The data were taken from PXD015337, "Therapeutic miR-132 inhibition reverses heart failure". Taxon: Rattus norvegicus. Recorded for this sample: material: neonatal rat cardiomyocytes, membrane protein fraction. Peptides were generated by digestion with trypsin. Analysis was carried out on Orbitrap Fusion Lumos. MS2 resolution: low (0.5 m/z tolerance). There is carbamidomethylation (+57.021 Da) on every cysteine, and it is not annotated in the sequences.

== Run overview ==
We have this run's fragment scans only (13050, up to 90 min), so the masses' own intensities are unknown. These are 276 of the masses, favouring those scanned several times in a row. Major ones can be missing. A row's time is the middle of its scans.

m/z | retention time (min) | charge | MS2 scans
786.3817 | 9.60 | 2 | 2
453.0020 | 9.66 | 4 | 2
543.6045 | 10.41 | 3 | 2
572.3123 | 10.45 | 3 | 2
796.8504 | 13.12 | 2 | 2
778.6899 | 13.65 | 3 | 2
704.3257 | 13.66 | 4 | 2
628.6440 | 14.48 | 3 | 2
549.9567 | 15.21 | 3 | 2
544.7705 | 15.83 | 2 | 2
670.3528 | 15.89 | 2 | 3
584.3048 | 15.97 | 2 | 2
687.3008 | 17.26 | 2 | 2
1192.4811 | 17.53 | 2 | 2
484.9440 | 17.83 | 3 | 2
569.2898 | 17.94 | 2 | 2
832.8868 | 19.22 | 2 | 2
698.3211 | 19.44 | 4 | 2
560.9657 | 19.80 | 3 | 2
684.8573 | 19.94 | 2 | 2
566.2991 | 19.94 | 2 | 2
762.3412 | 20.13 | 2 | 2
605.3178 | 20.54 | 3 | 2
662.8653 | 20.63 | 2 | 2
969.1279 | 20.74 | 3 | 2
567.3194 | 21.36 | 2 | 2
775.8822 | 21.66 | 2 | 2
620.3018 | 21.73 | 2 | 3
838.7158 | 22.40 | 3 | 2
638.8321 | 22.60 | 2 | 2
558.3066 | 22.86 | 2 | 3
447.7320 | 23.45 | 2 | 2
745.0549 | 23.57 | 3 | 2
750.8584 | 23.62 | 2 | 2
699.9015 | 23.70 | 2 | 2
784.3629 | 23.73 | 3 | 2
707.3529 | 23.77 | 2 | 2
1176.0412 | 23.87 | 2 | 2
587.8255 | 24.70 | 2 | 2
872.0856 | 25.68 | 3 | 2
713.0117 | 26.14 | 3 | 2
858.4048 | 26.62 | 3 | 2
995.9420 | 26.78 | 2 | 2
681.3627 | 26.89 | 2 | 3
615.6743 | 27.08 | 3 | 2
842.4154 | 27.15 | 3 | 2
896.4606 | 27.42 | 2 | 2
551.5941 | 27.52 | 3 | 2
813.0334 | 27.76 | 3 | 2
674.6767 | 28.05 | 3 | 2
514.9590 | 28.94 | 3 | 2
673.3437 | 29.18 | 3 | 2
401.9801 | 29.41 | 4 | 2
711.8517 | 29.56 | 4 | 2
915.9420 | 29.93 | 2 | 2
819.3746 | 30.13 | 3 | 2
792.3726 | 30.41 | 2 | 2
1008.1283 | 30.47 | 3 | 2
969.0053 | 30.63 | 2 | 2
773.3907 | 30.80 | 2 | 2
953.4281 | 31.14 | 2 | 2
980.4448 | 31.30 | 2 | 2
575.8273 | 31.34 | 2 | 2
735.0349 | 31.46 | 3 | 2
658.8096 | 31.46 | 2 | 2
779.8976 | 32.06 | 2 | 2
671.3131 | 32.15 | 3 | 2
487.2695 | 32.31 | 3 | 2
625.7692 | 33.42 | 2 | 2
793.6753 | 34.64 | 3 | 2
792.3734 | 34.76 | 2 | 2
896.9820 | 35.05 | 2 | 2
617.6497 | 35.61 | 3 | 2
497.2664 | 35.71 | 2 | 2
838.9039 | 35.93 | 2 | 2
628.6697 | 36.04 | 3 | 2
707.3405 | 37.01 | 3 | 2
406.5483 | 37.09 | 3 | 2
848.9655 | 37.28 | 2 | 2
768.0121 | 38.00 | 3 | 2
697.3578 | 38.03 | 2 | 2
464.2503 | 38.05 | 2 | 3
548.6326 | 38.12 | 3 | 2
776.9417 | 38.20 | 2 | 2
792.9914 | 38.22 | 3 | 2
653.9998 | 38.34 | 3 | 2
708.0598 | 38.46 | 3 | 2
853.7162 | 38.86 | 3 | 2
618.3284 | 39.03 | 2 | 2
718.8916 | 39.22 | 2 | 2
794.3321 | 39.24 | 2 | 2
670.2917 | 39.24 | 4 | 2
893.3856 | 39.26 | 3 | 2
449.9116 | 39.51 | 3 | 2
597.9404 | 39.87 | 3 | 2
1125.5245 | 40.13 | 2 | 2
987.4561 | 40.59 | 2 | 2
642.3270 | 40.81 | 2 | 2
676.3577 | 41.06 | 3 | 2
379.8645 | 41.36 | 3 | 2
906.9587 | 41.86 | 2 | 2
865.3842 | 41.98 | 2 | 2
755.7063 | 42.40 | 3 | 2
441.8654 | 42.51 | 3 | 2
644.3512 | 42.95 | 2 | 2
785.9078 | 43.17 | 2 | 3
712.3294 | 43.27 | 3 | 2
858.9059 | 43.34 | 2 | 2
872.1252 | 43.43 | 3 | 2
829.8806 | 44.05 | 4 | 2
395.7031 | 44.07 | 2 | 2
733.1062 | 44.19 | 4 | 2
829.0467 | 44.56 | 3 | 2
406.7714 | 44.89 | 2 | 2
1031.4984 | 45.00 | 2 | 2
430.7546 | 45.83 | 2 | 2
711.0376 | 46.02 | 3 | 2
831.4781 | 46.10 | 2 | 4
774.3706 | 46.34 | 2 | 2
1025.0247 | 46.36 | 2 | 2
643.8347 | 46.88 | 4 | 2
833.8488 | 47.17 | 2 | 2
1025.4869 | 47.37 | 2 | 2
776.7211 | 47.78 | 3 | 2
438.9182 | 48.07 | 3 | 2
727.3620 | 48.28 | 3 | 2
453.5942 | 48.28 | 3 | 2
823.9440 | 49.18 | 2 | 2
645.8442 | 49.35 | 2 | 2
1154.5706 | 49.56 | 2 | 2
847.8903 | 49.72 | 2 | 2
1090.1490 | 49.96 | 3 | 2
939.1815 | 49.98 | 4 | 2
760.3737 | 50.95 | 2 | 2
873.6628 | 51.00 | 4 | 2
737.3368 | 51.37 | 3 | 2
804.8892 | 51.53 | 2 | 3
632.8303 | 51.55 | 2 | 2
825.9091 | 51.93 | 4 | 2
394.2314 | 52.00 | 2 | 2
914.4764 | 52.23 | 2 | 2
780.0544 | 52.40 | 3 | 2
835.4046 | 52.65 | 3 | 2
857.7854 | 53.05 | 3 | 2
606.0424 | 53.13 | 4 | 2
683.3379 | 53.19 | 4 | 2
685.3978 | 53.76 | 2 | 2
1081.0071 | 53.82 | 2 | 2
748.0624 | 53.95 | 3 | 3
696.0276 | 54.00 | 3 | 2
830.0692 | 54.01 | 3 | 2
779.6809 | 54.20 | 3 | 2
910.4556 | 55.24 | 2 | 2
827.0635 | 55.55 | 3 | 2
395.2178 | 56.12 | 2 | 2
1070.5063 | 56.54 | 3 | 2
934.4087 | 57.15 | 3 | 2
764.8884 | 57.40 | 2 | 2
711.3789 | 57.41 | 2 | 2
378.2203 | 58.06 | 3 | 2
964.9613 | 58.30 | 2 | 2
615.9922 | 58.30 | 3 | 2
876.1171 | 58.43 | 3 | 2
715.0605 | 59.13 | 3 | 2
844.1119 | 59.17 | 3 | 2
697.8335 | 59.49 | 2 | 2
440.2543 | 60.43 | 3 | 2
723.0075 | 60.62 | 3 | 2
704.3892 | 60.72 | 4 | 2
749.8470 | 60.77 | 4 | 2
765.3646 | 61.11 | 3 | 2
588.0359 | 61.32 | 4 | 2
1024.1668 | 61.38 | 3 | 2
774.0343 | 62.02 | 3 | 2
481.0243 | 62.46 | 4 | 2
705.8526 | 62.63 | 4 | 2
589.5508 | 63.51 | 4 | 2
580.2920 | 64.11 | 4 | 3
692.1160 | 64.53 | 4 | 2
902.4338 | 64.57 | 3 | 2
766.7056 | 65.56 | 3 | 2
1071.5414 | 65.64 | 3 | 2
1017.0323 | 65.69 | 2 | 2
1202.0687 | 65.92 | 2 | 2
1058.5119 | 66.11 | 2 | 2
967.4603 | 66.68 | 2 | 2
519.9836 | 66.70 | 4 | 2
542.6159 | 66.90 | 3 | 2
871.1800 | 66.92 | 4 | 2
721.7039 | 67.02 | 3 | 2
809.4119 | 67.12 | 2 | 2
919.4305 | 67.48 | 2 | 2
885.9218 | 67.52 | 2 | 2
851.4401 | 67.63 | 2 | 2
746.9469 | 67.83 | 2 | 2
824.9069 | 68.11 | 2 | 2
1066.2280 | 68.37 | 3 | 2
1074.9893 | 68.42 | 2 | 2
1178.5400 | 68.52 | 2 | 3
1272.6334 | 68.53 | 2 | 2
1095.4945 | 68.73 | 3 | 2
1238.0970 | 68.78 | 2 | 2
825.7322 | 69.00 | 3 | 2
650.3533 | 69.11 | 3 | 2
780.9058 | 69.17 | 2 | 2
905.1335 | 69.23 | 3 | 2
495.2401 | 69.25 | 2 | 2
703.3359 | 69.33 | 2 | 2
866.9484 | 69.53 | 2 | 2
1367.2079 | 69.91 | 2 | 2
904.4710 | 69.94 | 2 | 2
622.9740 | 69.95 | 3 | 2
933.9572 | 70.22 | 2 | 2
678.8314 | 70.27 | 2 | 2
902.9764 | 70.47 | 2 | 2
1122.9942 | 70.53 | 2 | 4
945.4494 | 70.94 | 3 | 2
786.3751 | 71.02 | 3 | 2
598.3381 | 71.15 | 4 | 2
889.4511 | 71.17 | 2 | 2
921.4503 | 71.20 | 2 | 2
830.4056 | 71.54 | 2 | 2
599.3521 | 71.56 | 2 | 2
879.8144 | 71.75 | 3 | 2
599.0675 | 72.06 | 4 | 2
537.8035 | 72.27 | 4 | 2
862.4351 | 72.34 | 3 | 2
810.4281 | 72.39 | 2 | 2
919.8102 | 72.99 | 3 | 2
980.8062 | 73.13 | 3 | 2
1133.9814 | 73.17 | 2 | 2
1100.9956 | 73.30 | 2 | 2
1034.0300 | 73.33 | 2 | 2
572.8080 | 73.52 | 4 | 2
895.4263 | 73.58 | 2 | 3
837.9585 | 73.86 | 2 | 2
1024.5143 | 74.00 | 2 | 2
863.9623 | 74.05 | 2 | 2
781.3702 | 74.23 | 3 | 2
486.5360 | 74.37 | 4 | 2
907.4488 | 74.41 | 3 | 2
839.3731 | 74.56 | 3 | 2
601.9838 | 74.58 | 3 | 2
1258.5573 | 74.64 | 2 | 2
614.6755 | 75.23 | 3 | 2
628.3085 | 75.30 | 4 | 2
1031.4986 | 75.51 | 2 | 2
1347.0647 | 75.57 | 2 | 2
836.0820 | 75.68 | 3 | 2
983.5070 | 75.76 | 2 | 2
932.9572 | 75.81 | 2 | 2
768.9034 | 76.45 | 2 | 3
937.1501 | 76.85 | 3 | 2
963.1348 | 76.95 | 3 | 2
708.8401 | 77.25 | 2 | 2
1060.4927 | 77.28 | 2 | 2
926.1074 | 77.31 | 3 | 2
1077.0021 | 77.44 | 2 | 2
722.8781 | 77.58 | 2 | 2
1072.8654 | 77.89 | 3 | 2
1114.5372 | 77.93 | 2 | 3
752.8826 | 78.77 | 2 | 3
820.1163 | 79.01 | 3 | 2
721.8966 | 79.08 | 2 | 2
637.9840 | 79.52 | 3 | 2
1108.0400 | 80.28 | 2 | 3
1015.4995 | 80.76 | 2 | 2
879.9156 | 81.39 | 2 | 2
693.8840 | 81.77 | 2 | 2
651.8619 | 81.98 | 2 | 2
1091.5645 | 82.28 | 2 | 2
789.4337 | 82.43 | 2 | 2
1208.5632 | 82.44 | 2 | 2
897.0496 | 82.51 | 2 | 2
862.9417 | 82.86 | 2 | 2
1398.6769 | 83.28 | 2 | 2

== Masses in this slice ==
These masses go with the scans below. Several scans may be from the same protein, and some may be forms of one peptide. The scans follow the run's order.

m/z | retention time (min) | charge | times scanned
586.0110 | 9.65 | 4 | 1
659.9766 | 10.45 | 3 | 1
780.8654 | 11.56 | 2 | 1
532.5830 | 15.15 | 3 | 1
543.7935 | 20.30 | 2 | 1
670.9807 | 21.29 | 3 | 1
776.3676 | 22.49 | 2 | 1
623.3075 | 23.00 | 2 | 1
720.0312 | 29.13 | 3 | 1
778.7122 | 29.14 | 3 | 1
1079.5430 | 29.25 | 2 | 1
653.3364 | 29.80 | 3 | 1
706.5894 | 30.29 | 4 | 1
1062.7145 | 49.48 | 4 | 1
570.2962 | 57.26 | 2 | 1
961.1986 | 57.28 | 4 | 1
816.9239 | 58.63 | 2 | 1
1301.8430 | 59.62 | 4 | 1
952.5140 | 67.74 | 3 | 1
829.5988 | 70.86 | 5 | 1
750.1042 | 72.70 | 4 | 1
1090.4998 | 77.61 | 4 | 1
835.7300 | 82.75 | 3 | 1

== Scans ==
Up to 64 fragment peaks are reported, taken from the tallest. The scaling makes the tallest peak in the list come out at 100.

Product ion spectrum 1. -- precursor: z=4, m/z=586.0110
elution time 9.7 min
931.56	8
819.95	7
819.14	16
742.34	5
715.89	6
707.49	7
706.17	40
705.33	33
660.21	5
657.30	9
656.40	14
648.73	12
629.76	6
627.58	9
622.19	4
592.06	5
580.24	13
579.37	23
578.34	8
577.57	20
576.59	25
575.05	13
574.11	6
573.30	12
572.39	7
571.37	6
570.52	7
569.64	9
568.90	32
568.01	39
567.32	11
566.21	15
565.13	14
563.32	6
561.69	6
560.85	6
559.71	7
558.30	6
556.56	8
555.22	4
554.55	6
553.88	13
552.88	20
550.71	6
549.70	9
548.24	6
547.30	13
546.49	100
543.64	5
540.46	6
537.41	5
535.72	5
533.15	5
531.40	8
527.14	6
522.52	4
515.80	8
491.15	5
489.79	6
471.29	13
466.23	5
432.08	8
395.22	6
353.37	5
Explained peaks:
ion	m/z
y15+++	546.49
y13++	706.17
b6+	705.33
y15++	819.14
y12++	656.40
y13+++	471.29
b15+++	575.05
b8+	931.56
Interpretation: KSCAEEPEVEPEAHEGDGDKK
Probability correct: 0.90
Other possibilities: none in contention
Source protein: Hepatoma-derived growth factor (Hdgf, Q8VHK7)

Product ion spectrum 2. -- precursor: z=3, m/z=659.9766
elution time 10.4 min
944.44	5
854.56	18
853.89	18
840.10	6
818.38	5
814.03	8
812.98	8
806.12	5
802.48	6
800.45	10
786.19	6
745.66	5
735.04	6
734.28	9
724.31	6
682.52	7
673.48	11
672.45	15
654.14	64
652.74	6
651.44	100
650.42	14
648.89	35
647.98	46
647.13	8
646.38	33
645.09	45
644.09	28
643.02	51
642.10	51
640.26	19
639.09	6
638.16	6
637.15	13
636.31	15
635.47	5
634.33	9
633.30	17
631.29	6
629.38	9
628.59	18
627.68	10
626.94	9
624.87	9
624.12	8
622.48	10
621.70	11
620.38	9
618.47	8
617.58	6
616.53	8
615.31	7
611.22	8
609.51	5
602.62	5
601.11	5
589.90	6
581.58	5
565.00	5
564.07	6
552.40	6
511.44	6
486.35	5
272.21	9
Explained peaks:
ion	m/z
y15++	645.09
b6+	633.30
y7+	672.45
y9+	800.45
b6+ isotope	634.33
b3-H2O+	272.21
b14++	618.47
b16++	682.52
b13++	589.90
y5+	486.35
y11+	944.44
Interpretation: DSSKSQGSGLSSGGAGEGQGPK
Probability correct: 0.90
Other possibilities: none in contention
Source protein: Bifunctional glutamate/proline--tRNA ligase (Eprs1, A0A8I6GJ92)

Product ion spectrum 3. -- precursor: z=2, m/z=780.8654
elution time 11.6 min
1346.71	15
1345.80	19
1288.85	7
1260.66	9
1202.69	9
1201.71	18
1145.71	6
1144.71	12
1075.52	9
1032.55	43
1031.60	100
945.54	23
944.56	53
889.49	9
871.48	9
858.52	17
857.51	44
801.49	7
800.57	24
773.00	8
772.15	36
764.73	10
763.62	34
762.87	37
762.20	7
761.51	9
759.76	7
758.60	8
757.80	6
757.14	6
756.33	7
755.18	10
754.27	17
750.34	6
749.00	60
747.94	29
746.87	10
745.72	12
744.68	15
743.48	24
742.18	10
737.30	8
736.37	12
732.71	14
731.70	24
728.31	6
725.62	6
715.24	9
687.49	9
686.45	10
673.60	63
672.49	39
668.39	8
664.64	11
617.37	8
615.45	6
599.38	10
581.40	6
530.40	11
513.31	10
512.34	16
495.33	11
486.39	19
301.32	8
Compared with scan 2, the neutral mass is about 417.19 Da lighter. Shared peaks include that scan's y5+, y7+, y9+ and y11+.
Explained peaks:
ion	m/z
y12+	1031.60
y16++	673.60
y11+	944.56
y10+	857.51
y12+ isotope	1032.55
y7+	672.49
prec-H2O++	772.15
y8+	743.48
y9+	800.57
y11+ isotope	945.54
y5+	486.39
y16+	1345.80
y14+	1201.71
y10+ isotope	858.52
b6-H2O+	512.34
y16+ isotope	1346.71
y8+ isotope	744.68
y13+	1144.71
b6+	530.40
b7-H2O+	599.38
b8-H2O+	686.45
b11+	889.49
b9+	761.51
b15+	1260.66
y14+ isotope	1202.69
b13+	1075.52
b11-H2O+	871.48
b7+	617.37
y3+	301.32
y15+	1288.85
y13+ isotope	1145.71
y6+	615.45
Interpretation: SQGSGLSSGGAGEGQGPK
Probability correct: 0.99
Other possibilities: none in contention
Source protein: Bifunctional glutamate/proline--tRNA ligase (Eprs1, A0A8I6GJ92)

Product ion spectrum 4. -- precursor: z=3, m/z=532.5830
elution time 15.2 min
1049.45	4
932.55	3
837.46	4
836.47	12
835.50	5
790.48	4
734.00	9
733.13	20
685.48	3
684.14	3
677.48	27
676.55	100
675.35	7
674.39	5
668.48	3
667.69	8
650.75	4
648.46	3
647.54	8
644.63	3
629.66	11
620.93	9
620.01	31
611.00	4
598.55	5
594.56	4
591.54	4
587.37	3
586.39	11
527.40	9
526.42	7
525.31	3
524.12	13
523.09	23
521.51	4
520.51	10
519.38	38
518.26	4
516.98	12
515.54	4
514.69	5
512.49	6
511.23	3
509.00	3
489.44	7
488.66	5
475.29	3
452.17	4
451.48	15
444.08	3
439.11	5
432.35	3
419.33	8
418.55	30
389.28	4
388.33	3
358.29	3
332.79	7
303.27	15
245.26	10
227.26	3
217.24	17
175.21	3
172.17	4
Explained peaks:
ion	m/z
y5+	620.01
b5+	418.55
b4+	303.27
b6++	245.26
y5+ isotope	620.93
y12++	647.54
b10++	432.35
Interpretation: ASSGDASSLSIEETNK
Probability correct: 0.55
Other possibilities: none in contention
Source protein: U4/U6.U5 tri-snRNP-associated protein 1 (Sart1, Q5XIW8), if the peptide is right

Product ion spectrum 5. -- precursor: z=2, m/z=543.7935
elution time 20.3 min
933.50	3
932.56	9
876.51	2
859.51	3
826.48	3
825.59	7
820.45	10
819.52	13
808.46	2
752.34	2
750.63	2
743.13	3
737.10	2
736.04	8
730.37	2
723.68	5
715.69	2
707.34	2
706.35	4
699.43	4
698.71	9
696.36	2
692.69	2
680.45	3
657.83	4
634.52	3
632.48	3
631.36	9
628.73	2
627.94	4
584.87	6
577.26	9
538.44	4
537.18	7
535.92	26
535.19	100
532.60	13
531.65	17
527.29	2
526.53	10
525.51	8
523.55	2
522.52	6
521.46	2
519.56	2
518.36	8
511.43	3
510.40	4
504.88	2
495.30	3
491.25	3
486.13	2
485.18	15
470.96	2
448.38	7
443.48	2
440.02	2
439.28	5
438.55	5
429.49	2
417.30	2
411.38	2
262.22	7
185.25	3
Explained peaks:
ion	m/z
prec-H2O++	535.19
y5+	577.26
y2+	262.22
b8+	825.59
b5+	510.40
b8+ isotope	826.48
b4+	411.38
b7+	696.36
Interpretation: LLPSVGEESR
Probability correct: 0.85
Other possibilities: none in contention
Source protein: MORC family CW-type zinc finger 4 (Morc4, A0ABK0LBQ1)

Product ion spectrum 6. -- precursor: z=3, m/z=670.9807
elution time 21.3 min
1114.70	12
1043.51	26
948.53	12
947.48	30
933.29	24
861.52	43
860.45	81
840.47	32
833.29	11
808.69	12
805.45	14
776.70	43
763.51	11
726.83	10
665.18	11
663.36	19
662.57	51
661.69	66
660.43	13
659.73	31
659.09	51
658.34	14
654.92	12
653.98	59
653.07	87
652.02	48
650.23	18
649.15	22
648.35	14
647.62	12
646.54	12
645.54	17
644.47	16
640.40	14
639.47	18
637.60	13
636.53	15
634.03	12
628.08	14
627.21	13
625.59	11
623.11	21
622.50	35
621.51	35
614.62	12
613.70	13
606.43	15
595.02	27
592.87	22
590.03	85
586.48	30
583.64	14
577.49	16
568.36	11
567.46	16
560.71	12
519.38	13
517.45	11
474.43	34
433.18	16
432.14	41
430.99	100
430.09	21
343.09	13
Explained peaks:
ion	m/z
y7++	430.99
y15+++	590.03
y7+	860.45
y13++	776.70
y7+ isotope	861.52
y8++	474.43
y14++	840.47
y8+	947.48
y10++	595.02
b10-H2O++	567.46
y5+	648.35
b7-H2O+	805.45
y4+	519.38
y8+ isotope	948.53
prec-H2O+++	665.18
y6+	763.51
Interpretation: EDSKTFDQLSPDESKER
Probability correct: 0.99
Other possibilities: none in contention
Source protein: Reticulocalbin-1 (Rcn1, D3ZUB0)

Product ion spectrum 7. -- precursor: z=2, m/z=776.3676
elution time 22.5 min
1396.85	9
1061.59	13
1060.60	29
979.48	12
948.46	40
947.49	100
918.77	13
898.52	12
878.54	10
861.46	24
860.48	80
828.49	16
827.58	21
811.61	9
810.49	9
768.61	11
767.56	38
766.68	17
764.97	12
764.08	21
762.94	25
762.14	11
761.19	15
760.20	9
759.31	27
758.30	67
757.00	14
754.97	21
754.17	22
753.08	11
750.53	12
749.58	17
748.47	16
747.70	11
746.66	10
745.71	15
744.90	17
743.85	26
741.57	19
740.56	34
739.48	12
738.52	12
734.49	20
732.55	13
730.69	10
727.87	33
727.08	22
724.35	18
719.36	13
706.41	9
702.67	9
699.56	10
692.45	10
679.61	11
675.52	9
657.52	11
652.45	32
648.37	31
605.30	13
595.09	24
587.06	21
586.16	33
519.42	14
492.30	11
Compared with scan 6, the neutral mass is about 459.20 Da lighter. Shared peaks include that scan's y4+, y5+, y7+ and y8+.
Explained peaks:
ion	m/z
y8+	947.49
y7+	860.48
y8+ isotope	948.46
prec-H2O++	767.56
y11++	652.45
y5+	648.37
y9+	1060.60
y7+ isotope	861.46
y4+	519.42
y9+ isotope	1061.59
b5+	605.30
b4+	492.30
b6+	692.45
Interpretation: TFDQLSPDESKER
Probability correct: 0.99
Other possibilities: none in contention
Source protein: Reticulocalbin-1 (Rcn1, D3ZUB0)

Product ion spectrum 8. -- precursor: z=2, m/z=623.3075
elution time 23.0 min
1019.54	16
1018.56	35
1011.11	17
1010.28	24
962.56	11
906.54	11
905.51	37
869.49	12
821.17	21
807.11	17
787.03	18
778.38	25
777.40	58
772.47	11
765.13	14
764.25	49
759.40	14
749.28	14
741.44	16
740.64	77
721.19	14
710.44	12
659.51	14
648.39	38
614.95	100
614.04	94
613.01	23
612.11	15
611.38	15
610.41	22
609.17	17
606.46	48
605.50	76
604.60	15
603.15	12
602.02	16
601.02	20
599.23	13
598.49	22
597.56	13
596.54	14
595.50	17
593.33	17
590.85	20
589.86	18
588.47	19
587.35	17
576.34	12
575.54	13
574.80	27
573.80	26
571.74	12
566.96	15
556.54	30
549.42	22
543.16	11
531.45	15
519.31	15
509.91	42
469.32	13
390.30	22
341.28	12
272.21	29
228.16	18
Explained peaks:
ion	m/z
prec-H2O++	614.04
y7+	777.40
y9++	509.91
y6+	648.39
y8+	905.51
y9+	1018.56
y7+ isotope	778.38
b5+	598.49
y4+	390.30
b2+	228.16
y9+ isotope	1019.54
y10++	566.96
y5+	519.31
y7-H2O+	759.40
b4+	469.32
b6-NH3+	710.44
b3+	341.28
y8+ isotope	906.54
Interpretation: LNLQEEEGSAR
Probability correct: 0.99
Other possibilities: none in contention
Source protein: Ankyrin-3 (Ank3, O70511)

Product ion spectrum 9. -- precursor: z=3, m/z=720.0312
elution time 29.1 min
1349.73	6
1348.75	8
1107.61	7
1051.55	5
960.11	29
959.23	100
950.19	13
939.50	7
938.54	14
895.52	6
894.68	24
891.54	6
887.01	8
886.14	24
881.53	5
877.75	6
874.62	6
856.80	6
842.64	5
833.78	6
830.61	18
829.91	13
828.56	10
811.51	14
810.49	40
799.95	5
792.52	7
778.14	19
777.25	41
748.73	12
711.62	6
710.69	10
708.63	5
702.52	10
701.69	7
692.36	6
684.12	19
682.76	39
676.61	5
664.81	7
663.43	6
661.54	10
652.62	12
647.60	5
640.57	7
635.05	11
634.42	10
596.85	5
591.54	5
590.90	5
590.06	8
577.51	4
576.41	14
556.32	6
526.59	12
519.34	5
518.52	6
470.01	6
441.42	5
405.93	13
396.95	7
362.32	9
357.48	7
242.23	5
Explained peaks:
ion	m/z
y18++	959.23
y8+	810.49
y19+++	682.76
y17++	894.68
y14++	684.12
y8+ isotope	811.51
y6+	576.41
y10+	938.54
y16++	829.91
y8++	405.93
y18-H2O++	950.19
y15++	748.73
y11++	526.59
y13++	634.42
b12+	1348.75
y10+ isotope	939.50
b9+	1107.61
y7++	357.48
b7+	891.54
b5+	663.43
b12+ isotope	1349.73
y10++	470.01
y9+	881.53
y9++	441.42
b2+	242.23
y11+	1051.55
y6+ isotope	577.51
Interpretation: IKEEYEVSELGAPHGSASVR
Probability correct: 0.99
Other possibilities: none in contention
Source protein: Interferon-induced transmembrane protein 3 (ifitm3, P26376)

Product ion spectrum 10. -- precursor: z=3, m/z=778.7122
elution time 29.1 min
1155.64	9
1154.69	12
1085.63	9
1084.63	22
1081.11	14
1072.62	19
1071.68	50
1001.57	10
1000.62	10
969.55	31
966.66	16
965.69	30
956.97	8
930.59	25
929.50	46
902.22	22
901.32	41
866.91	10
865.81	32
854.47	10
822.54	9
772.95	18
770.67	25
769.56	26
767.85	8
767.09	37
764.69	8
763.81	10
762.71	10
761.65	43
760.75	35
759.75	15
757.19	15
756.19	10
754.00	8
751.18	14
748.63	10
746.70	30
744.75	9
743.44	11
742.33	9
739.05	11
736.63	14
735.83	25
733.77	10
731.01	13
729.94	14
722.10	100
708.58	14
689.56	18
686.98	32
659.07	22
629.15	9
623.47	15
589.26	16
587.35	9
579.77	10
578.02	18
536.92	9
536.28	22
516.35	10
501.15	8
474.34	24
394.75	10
Explained peaks:
ion	m/z
y10+	1071.68
y18++ or b8-H2O+	901.32
y17++	865.81
y20+++	686.98
y19++	965.69
y13++	659.07
y10+ isotope	1072.62
y6+	689.56
y12++ or b12-H2O++	623.47
y14++	708.58
y11++ or b11-H2O++	579.77
b5-H2O+	587.35
Interpretation: EFKEAGEQVASSPADVAEKADR
Probability correct: 0.90
Other possibilities: none in contention
Source protein: 3-hydroxyisobutyrate dehydrogenase, mitochondrial (Hibadh, P29266)

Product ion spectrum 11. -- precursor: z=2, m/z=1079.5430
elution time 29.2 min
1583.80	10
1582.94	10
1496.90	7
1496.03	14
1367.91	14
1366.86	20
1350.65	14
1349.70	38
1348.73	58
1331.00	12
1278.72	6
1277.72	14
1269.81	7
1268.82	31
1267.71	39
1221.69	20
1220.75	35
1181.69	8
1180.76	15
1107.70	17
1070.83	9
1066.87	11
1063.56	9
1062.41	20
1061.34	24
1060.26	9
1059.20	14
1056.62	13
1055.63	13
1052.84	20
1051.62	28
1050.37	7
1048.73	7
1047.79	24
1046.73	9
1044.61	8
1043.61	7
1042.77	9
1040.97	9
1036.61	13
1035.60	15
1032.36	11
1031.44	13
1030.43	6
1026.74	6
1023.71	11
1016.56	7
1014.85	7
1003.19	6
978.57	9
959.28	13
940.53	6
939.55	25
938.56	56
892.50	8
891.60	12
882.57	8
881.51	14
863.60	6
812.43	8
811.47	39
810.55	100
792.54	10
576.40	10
Same neutral mass as scan 9, at another charge and at about the same time. The peaks in common include that scan's b9+, b12+, y6+, y8+, y9+, y10+, y11+ and y18++.
Explained peaks:
ion	m/z
y8+	810.55
b12+	1348.73
y10+	938.56
y8+ isotope	811.47
y13+	1267.71
b12+ isotope	1349.70
b10+	1220.75
y13+ isotope	1268.82
y11+	1051.62
y10+ isotope	939.55
y14+	1366.86
b10+ isotope	1221.69
b9+	1107.70
y12+	1180.76
b11+	1277.72
y9+	881.51
y14+ isotope	1367.91
y18++	959.28
b7+	891.60
y6+	576.40
b14+	1582.94
b6+ or y8-H2O+	792.54
b14+ isotope	1583.80
prec-H2O++	1070.83
b8+	978.57
y9+ isotope	882.57
y12+ isotope	1181.69
b7+ isotope	892.50
b11+ isotope	1278.72
Interpretation: IKEEYEVSELGAPHGSASVR
Probability correct: 0.99
Other possibilities: none in contention
Source protein: Interferon-induced transmembrane protein 3 (ifitm3, P26376)

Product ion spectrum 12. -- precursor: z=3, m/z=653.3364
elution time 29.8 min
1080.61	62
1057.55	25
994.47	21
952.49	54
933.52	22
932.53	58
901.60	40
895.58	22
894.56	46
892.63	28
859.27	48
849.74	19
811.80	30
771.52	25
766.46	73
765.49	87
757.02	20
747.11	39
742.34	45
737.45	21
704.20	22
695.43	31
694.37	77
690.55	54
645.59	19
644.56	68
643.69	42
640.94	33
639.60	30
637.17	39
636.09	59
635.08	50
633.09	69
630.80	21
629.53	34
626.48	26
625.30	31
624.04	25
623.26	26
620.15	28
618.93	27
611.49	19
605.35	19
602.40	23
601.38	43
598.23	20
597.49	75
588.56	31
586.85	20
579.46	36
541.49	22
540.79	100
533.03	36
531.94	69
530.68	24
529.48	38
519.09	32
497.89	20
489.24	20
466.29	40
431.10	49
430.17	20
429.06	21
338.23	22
Explained peaks:
ion	m/z
y6+	765.49
y5+	694.37
b10++	597.49
b11++	633.09
b12++	690.55
y14++	859.27
y7+	894.56
y3+	466.29
b8+	901.60
b13++	747.11
y8++	529.48
y4+	579.46
y10++	629.53
y5+ isotope	695.43
b15++	892.63
b7-NH3+	771.52
y8+	1057.55
y2+	338.23
y7+ isotope	895.58
Interpretation: LKSKEDSIYEADLQYR
Probability correct: 0.99
Other possibilities: none in contention
Source protein: Integrin alpha-1 (Itga1, P18614)

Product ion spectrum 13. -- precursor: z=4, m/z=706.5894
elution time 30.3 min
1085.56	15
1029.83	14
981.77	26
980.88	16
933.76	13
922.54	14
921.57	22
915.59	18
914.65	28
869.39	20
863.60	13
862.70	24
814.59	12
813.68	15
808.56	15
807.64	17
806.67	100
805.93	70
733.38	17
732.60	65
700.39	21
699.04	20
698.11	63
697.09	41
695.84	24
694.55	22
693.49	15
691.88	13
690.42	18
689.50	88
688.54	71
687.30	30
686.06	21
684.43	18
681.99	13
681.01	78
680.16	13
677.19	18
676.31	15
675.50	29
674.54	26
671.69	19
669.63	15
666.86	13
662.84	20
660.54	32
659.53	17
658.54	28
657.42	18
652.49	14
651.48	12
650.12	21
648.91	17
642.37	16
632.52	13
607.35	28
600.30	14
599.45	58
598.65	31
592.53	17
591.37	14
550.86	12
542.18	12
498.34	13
Explained peaks:
ion	m/z
b13++ or y19+++	681.01
y15++ or b24+++	805.93
y14++	732.60
y12++	660.54
b12++ or y5-NH3+	607.35
y16++	862.70
b11++	550.86
Interpretation: SMKPPGGESNDIFGSPEEGVPSSKPHR
Probability correct: 0.90
Other possibilities: none in contention
Source protein: Jupiter microtubule associated homolog 2 (Jpt2, Q5BK20)

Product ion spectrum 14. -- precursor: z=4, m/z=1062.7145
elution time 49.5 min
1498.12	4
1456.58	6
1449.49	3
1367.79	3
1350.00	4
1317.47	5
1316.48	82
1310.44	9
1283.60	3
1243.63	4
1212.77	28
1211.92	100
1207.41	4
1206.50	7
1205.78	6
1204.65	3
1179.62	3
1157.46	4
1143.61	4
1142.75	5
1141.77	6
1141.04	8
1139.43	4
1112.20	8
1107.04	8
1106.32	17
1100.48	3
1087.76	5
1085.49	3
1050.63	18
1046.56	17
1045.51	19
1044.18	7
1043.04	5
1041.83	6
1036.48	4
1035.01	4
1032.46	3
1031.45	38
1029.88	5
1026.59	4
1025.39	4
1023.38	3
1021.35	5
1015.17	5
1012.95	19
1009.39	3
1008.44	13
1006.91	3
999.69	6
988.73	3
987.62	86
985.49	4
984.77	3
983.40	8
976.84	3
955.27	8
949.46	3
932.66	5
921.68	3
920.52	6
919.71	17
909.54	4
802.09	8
Explained peaks:
ion	m/z
y34+++	1211.92
y28+++	1031.45
y31+++	1112.20
b12+	1157.46
b11+	1100.48
Interpretation: NSTPSEPDSGQGPPPEEEEGEEEAAKEEAEAQGVRDHESL
Probability correct: 0.90
Other possibilities: none in contention
Source protein: Hepatoma-derived growth factor (Hdgf, Q8VHK7)

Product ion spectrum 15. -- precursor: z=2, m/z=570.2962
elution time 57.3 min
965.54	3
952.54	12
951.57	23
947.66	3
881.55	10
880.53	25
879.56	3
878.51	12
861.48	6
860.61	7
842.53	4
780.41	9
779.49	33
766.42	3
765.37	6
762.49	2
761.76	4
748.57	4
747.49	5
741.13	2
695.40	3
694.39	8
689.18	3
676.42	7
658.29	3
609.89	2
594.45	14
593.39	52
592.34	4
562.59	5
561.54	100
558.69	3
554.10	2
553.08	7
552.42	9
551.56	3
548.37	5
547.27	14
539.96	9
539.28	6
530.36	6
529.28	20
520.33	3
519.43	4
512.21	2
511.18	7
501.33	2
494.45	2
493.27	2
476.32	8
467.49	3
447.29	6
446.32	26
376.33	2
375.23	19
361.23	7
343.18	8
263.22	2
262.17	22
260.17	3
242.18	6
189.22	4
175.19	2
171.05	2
Explained peaks:
ion	m/z
prec-H2O++	561.54
y5+	593.39
y6+	779.49
y4+	446.32
y7+	880.53
y8+	951.57
y2+	262.17
b5-H2O+	529.28
y3+	375.23
y5+ isotope	594.45
b5+	547.27
y8+ isotope	952.54
b8+	878.51
y7+ isotope	881.55
y6+ isotope	780.41
b6+	694.39
b4-H2O+	343.18
y8++	476.32
b4+	361.23
b6-H2O+	676.42
b5-H2O+ isotope	530.36
b3-H2O+	242.18
b7+	765.37
y4+ isotope	447.29
b5+ isotope	548.37
b7-H2O+	747.49
b2+	189.22
b9+	965.54
b8+ isotope	879.56
b6+ isotope	695.40
b7+ isotope	766.42
b3+	260.17
b2-H2O+	171.05
y1+	175.19
y6-NH3+	762.49
y3+ isotope	376.33
Interpretation: TSATWFALSR
Probability correct: 0.99
Other possibilities: none in contention
Source protein: Sodium/potassium-transporting ATPase subunit alpha-1 (Atp1a1, P06685)

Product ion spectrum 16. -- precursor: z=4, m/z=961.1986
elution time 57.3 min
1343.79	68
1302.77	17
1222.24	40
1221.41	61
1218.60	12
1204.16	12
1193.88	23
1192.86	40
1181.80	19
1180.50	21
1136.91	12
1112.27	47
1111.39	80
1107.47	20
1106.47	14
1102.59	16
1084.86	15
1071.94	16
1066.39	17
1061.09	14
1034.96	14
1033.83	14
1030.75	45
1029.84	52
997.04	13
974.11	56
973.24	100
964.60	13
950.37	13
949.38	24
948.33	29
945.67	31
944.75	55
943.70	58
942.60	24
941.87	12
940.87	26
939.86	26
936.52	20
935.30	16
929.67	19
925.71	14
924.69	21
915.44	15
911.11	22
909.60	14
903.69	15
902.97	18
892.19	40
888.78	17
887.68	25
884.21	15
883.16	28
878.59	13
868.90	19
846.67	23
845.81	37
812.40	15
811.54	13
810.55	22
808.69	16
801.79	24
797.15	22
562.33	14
Explained peaks:
ion	m/z
y17++	973.24
y19++	1111.39
y21++	1221.41
y18++	1029.84
y20++	1192.86
b14++	892.19
b13++	810.55
b7+	936.52
y22++	1302.77
b10-H2O+	1218.60
Interpretation: ISWEEYKQATYGYYLGNPAEFQDSSDHHTFKK selected as M+2
Probability correct: 0.85
Other possibilities: none in contention
Source protein: Reticulocalbin-1 (Rcn1, D3ZUB0)

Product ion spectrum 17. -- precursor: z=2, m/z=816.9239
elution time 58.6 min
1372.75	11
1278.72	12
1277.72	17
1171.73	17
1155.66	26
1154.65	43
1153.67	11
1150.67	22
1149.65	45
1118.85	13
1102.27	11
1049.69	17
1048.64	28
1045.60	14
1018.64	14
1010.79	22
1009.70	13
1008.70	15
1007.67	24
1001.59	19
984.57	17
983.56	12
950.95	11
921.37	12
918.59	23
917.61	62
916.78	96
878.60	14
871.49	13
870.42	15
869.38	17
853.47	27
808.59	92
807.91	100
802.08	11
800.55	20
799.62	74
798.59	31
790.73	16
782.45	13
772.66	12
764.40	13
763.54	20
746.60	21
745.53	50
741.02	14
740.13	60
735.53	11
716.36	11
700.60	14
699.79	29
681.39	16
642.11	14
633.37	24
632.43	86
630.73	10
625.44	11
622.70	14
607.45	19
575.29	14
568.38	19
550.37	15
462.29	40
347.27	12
Explained peaks:
ion	m/z
prec-H2O++	807.91
y6+	632.43
y9+	917.61
y7+	745.53
y11+	1149.65
b12-NH3+	1154.65
y4+	462.29
y10+	1048.64
b12-NH3+ isotope	1155.66
y6+ isotope	633.37
y9+ isotope	918.59
y11+ isotope	1150.67
y7+ isotope	746.60
b10+	1001.59
b6-NH3+	568.38
y10+ isotope	1049.69
b12+	1171.73
b10-NH3+	984.57
y12+	1277.72
y5+ or y11++	575.29
y12+ isotope	1278.72
y3+	347.27
b10-H2O+	983.56
b7+	716.36
b12-H2O+	1153.67
Interpretation: QGGLQTMTALGIDTAR
Probability correct: 0.99
Other possibilities: none in contention
Source protein: Integrin alpha-1 (Itga1, P18614)

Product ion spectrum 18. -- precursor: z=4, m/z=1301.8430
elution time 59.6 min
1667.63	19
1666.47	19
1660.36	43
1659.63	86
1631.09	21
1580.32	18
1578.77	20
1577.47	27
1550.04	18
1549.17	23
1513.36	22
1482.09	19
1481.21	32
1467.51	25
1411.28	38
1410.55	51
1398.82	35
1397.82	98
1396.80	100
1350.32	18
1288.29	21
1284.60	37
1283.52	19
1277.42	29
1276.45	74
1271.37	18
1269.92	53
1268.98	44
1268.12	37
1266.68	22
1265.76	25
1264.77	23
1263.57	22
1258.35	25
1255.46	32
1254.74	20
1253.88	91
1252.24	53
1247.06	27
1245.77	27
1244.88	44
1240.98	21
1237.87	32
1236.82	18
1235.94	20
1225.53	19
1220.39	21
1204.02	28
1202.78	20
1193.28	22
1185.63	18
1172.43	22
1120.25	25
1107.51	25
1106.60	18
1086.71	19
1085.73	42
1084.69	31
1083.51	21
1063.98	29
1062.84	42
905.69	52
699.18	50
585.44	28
Explained peaks: -
Interpretation: no confident match

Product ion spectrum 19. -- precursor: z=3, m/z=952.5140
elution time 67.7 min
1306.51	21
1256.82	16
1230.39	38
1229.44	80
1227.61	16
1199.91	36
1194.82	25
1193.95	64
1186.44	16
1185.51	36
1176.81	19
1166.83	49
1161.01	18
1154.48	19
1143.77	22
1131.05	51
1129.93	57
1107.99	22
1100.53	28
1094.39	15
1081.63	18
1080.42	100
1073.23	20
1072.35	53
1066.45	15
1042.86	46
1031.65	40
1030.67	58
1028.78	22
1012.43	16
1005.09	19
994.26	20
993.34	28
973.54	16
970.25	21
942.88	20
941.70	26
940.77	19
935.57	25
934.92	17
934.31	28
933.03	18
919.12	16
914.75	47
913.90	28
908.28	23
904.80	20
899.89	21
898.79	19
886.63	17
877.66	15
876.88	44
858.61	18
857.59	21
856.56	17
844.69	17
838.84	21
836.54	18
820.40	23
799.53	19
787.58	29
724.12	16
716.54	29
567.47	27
Explained peaks:
ion	m/z
y23++	1229.44
y22++	1193.95
y9+	1030.67
y21++	1129.93
y20++	1072.35
y25+++	876.88
y9+ isotope	1031.65
y5+	716.54
y6+	787.58
b18++	913.90
y18++	993.34
y19++	1028.78
y10+	1143.77
y7+	886.63
y8+	973.54
y11+	1256.82
Interpretation: DLGLAQDSATSTKTPILLGSVAHQIYR
Probability correct: 0.99
Other possibilities: none in contention
Source protein: 3-hydroxyisobutyrate dehydrogenase, mitochondrial (Hibadh, P29266)

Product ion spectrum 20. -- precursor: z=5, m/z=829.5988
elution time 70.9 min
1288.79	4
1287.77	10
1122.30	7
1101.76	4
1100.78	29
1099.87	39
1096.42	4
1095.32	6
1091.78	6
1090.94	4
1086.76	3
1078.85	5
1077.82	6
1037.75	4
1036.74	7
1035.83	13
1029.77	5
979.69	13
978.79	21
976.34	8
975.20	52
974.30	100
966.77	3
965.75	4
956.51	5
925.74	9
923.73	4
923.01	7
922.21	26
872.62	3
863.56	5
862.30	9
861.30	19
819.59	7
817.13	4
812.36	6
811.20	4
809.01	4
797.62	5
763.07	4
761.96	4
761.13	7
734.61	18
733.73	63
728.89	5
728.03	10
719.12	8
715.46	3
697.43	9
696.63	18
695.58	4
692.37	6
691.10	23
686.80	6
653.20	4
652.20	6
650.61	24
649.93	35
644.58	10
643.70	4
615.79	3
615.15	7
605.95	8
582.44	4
Explained peaks:
ion	m/z
y16++	974.30
b19+++	733.73
b19++	1099.87
b16++	922.21
b17++	978.79
y14++	861.30
b18++	1035.83
y15++	925.74
Interpretation: STVHDQEHIMEHLEGVINQPEAEMSPQELQLHYFK
Probability correct: 0.90
Other possibilities: none in contention
Source protein: Multiple coagulation factor deficiency protein 2 homolog (Mcfd2, Q8K5B3)

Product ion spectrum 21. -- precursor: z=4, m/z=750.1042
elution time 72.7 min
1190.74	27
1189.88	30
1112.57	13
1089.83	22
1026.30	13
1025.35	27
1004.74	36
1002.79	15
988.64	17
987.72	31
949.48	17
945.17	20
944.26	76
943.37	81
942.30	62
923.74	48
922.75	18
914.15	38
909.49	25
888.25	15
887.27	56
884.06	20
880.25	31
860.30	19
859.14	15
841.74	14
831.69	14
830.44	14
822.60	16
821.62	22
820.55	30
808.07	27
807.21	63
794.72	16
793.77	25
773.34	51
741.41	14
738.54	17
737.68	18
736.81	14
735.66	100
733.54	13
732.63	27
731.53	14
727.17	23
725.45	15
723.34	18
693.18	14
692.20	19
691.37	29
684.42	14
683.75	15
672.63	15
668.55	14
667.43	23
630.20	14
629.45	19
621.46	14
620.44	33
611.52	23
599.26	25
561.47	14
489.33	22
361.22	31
Explained peaks:
ion	m/z
b16++	943.37
b14++	807.21
b15++	887.27
y4+	620.44
y2+	361.22
b20++	1189.88
y6+	820.55
b17++	1025.35
b18++	1089.83
y3+	489.33
y7+	949.48
y4+ isotope	621.46
y5-H2O+	731.53
y8+	1112.57
Interpretation: RVPDITECKEGDVICIYEAEMQWR
Probability correct: 0.90
Other possibilities: none in contention
Source protein: NADH dehydrogenase [ubiquinone] 1 beta subcomplex subunit 10 (Ndufb10, A6HCX0)

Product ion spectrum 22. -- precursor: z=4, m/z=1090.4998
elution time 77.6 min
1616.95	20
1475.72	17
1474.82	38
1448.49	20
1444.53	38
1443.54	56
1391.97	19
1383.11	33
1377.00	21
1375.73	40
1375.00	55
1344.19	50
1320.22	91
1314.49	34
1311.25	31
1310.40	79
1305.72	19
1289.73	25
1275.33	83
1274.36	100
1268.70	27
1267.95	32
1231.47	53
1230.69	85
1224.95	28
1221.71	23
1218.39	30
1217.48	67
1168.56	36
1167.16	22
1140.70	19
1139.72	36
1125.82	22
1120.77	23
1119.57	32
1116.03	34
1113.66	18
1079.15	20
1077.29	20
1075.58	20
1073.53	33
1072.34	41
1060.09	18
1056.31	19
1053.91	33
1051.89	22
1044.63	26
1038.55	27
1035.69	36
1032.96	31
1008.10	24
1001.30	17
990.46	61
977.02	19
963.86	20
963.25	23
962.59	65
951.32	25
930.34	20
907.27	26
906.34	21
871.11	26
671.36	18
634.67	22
Explained peaks:
ion	m/z
y32+++	1230.69
y24++	1310.40
y22++	1217.48
y26+++	962.59
y26++	1443.54
y25++	1375.00
b12+	1474.82
y10+	1139.72
y31+++	1168.56
y20++	1116.03
y12+	1383.11
b9+	1119.57
y11+	1267.95
y9+	1038.55
b14++	871.11
y19++	1051.89
y11++	634.67
y14+	1616.95
b34+++	1305.72
y10+ isotope	1140.70
b6+	671.36
b12+ isotope	1475.72
Interpretation: MTVAHMWFDNQIHEADTTENQSGVSFDKTSATWFALSR
Probability correct: 0.90
Other possibilities: none in contention
Source protein: Sodium/potassium-transporting ATPase subunit alpha-1 (Atp1a1, P06685)

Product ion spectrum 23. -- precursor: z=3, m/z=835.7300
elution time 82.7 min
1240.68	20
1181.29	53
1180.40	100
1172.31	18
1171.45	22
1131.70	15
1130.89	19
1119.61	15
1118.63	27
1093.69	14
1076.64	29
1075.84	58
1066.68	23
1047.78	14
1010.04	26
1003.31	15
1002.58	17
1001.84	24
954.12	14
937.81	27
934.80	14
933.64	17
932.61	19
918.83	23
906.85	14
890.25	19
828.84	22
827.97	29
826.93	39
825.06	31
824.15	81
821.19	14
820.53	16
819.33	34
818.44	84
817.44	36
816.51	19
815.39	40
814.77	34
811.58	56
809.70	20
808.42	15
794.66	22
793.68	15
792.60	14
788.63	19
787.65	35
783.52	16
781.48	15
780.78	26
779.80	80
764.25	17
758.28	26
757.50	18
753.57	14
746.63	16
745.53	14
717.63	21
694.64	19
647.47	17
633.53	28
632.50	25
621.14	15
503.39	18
Explained peaks:
ion	m/z
b19++	1180.40
y6+	818.44
b13++	787.65
y6+ isotope	819.33
y10++	633.53
y9+	1118.63
b15++	937.81
y5+	632.50
b17++	1066.68
y14++	918.83
b10+	1240.68
b18++	1130.89
b11++	694.64
y7+	932.61
y4+	503.39
b7-H2O+	783.52
y9+ isotope	1119.61
b10++	621.14
b9+	1093.69
Interpretation: EALIKDMEYFFGENWEEQVK
Probability correct: 0.99
Other possibilities: none in contention
Source protein: Heme oxygenase 2 (Hmox2, P23711)

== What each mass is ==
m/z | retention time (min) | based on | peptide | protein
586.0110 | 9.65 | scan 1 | KSCAEEPEVEPEAHEGDGDKK | Hdgf
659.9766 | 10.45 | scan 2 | DSSKSQGSGLSSGGAGEGQGPK | Eprs1
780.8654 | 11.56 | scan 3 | SQGSGLSSGGAGEGQGPK | Eprs1
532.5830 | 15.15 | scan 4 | ASSGDASSLSIEETNK (uncertain) | Sart1, if the peptide is right
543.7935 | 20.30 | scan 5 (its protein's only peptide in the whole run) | LLPSVGEESR | Morc4 (rests on one peptide)
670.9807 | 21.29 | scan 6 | EDSKTFDQLSPDESKER | Rcn1
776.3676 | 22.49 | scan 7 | TFDQLSPDESKER | Rcn1
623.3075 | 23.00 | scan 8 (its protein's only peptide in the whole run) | LNLQEEEGSAR | Ank3 (rests on one peptide)
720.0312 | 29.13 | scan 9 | IKEEYEVSELGAPHGSASVR | ifitm3
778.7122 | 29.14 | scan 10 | EFKEAGEQVASSPADVAEKADR | Hibadh
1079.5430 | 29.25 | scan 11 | IKEEYEVSELGAPHGSASVR | ifitm3
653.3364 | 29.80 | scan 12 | LKSKEDSIYEADLQYR | Itga1
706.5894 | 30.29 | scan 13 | SMKPPGGESNDIFGSPEEGVPSSKPHR | Jpt2
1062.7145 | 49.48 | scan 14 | NSTPSEPDSGQGPPPEEEEGEEEAAKEEAEAQGVRDHESL | Hdgf
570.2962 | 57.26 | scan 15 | TSATWFALSR | Atp1a1
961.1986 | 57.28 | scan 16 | ISWEEYKQATYGYYLGNPAEFQDSSDHHTFKK selected as M+2 | Rcn1
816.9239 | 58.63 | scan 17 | QGGLQTMTALGIDTAR | Itga1
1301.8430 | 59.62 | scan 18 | not assigned | -
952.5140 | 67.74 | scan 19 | DLGLAQDSATSTKTPILLGSVAHQIYR | Hibadh
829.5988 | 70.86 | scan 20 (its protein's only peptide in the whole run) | STVHDQEHIMEHLEGVINQPEAEMSPQELQLHYFK | Mcfd2 (rests on one peptide)
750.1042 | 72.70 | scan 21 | RVPDITECKEGDVICIYEAEMQWR | Ndufb10
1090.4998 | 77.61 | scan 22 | MTVAHMWFDNQIHEADTTENQSGVSFDKTSATWFALSR | Atp1a1
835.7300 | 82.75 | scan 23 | EALIKDMEYFFGENWEEQVK | Hmox2

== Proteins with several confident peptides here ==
- Scans 1 and 14: 2 peptides of Hepatoma-derived growth factor (Hdgf, Q8VHK7). These scans cover residues 106-126 and 198-237 of its 237 residues.
- Scans 2 and 3: 2 peptides of Bifunctional glutamate/proline--tRNA ligase (Eprs1, A0A8I6GJ92). These scans cover residues 995-1016 of its 1519 residues.
- Scans 6, 7 and 16: 3 peptides of Reticulocalbin-1 (Rcn1, D3ZUB0). These scans cover residues 61-77 and 129-160 of its 325 residues.
- Scans 10 and 19: 2 peptides of 3-hydroxyisobutyrate dehydrogenase, mitochondrial (Hibadh, P29266). These scans cover residues 76-97 and 284-310 of its 335 residues.
- Scans 12 and 17: 2 peptides of Integrin alpha-1 (Itga1, P18614). These scans cover residues 243-258 and 707-722 of its 1180 residues.
- Scans 15 and 22: 2 peptides of Sodium/potassium-transporting ATPase subunit alpha-1 (Atp1a1, P06685). These scans cover residues 386-423 of its 1023 residues.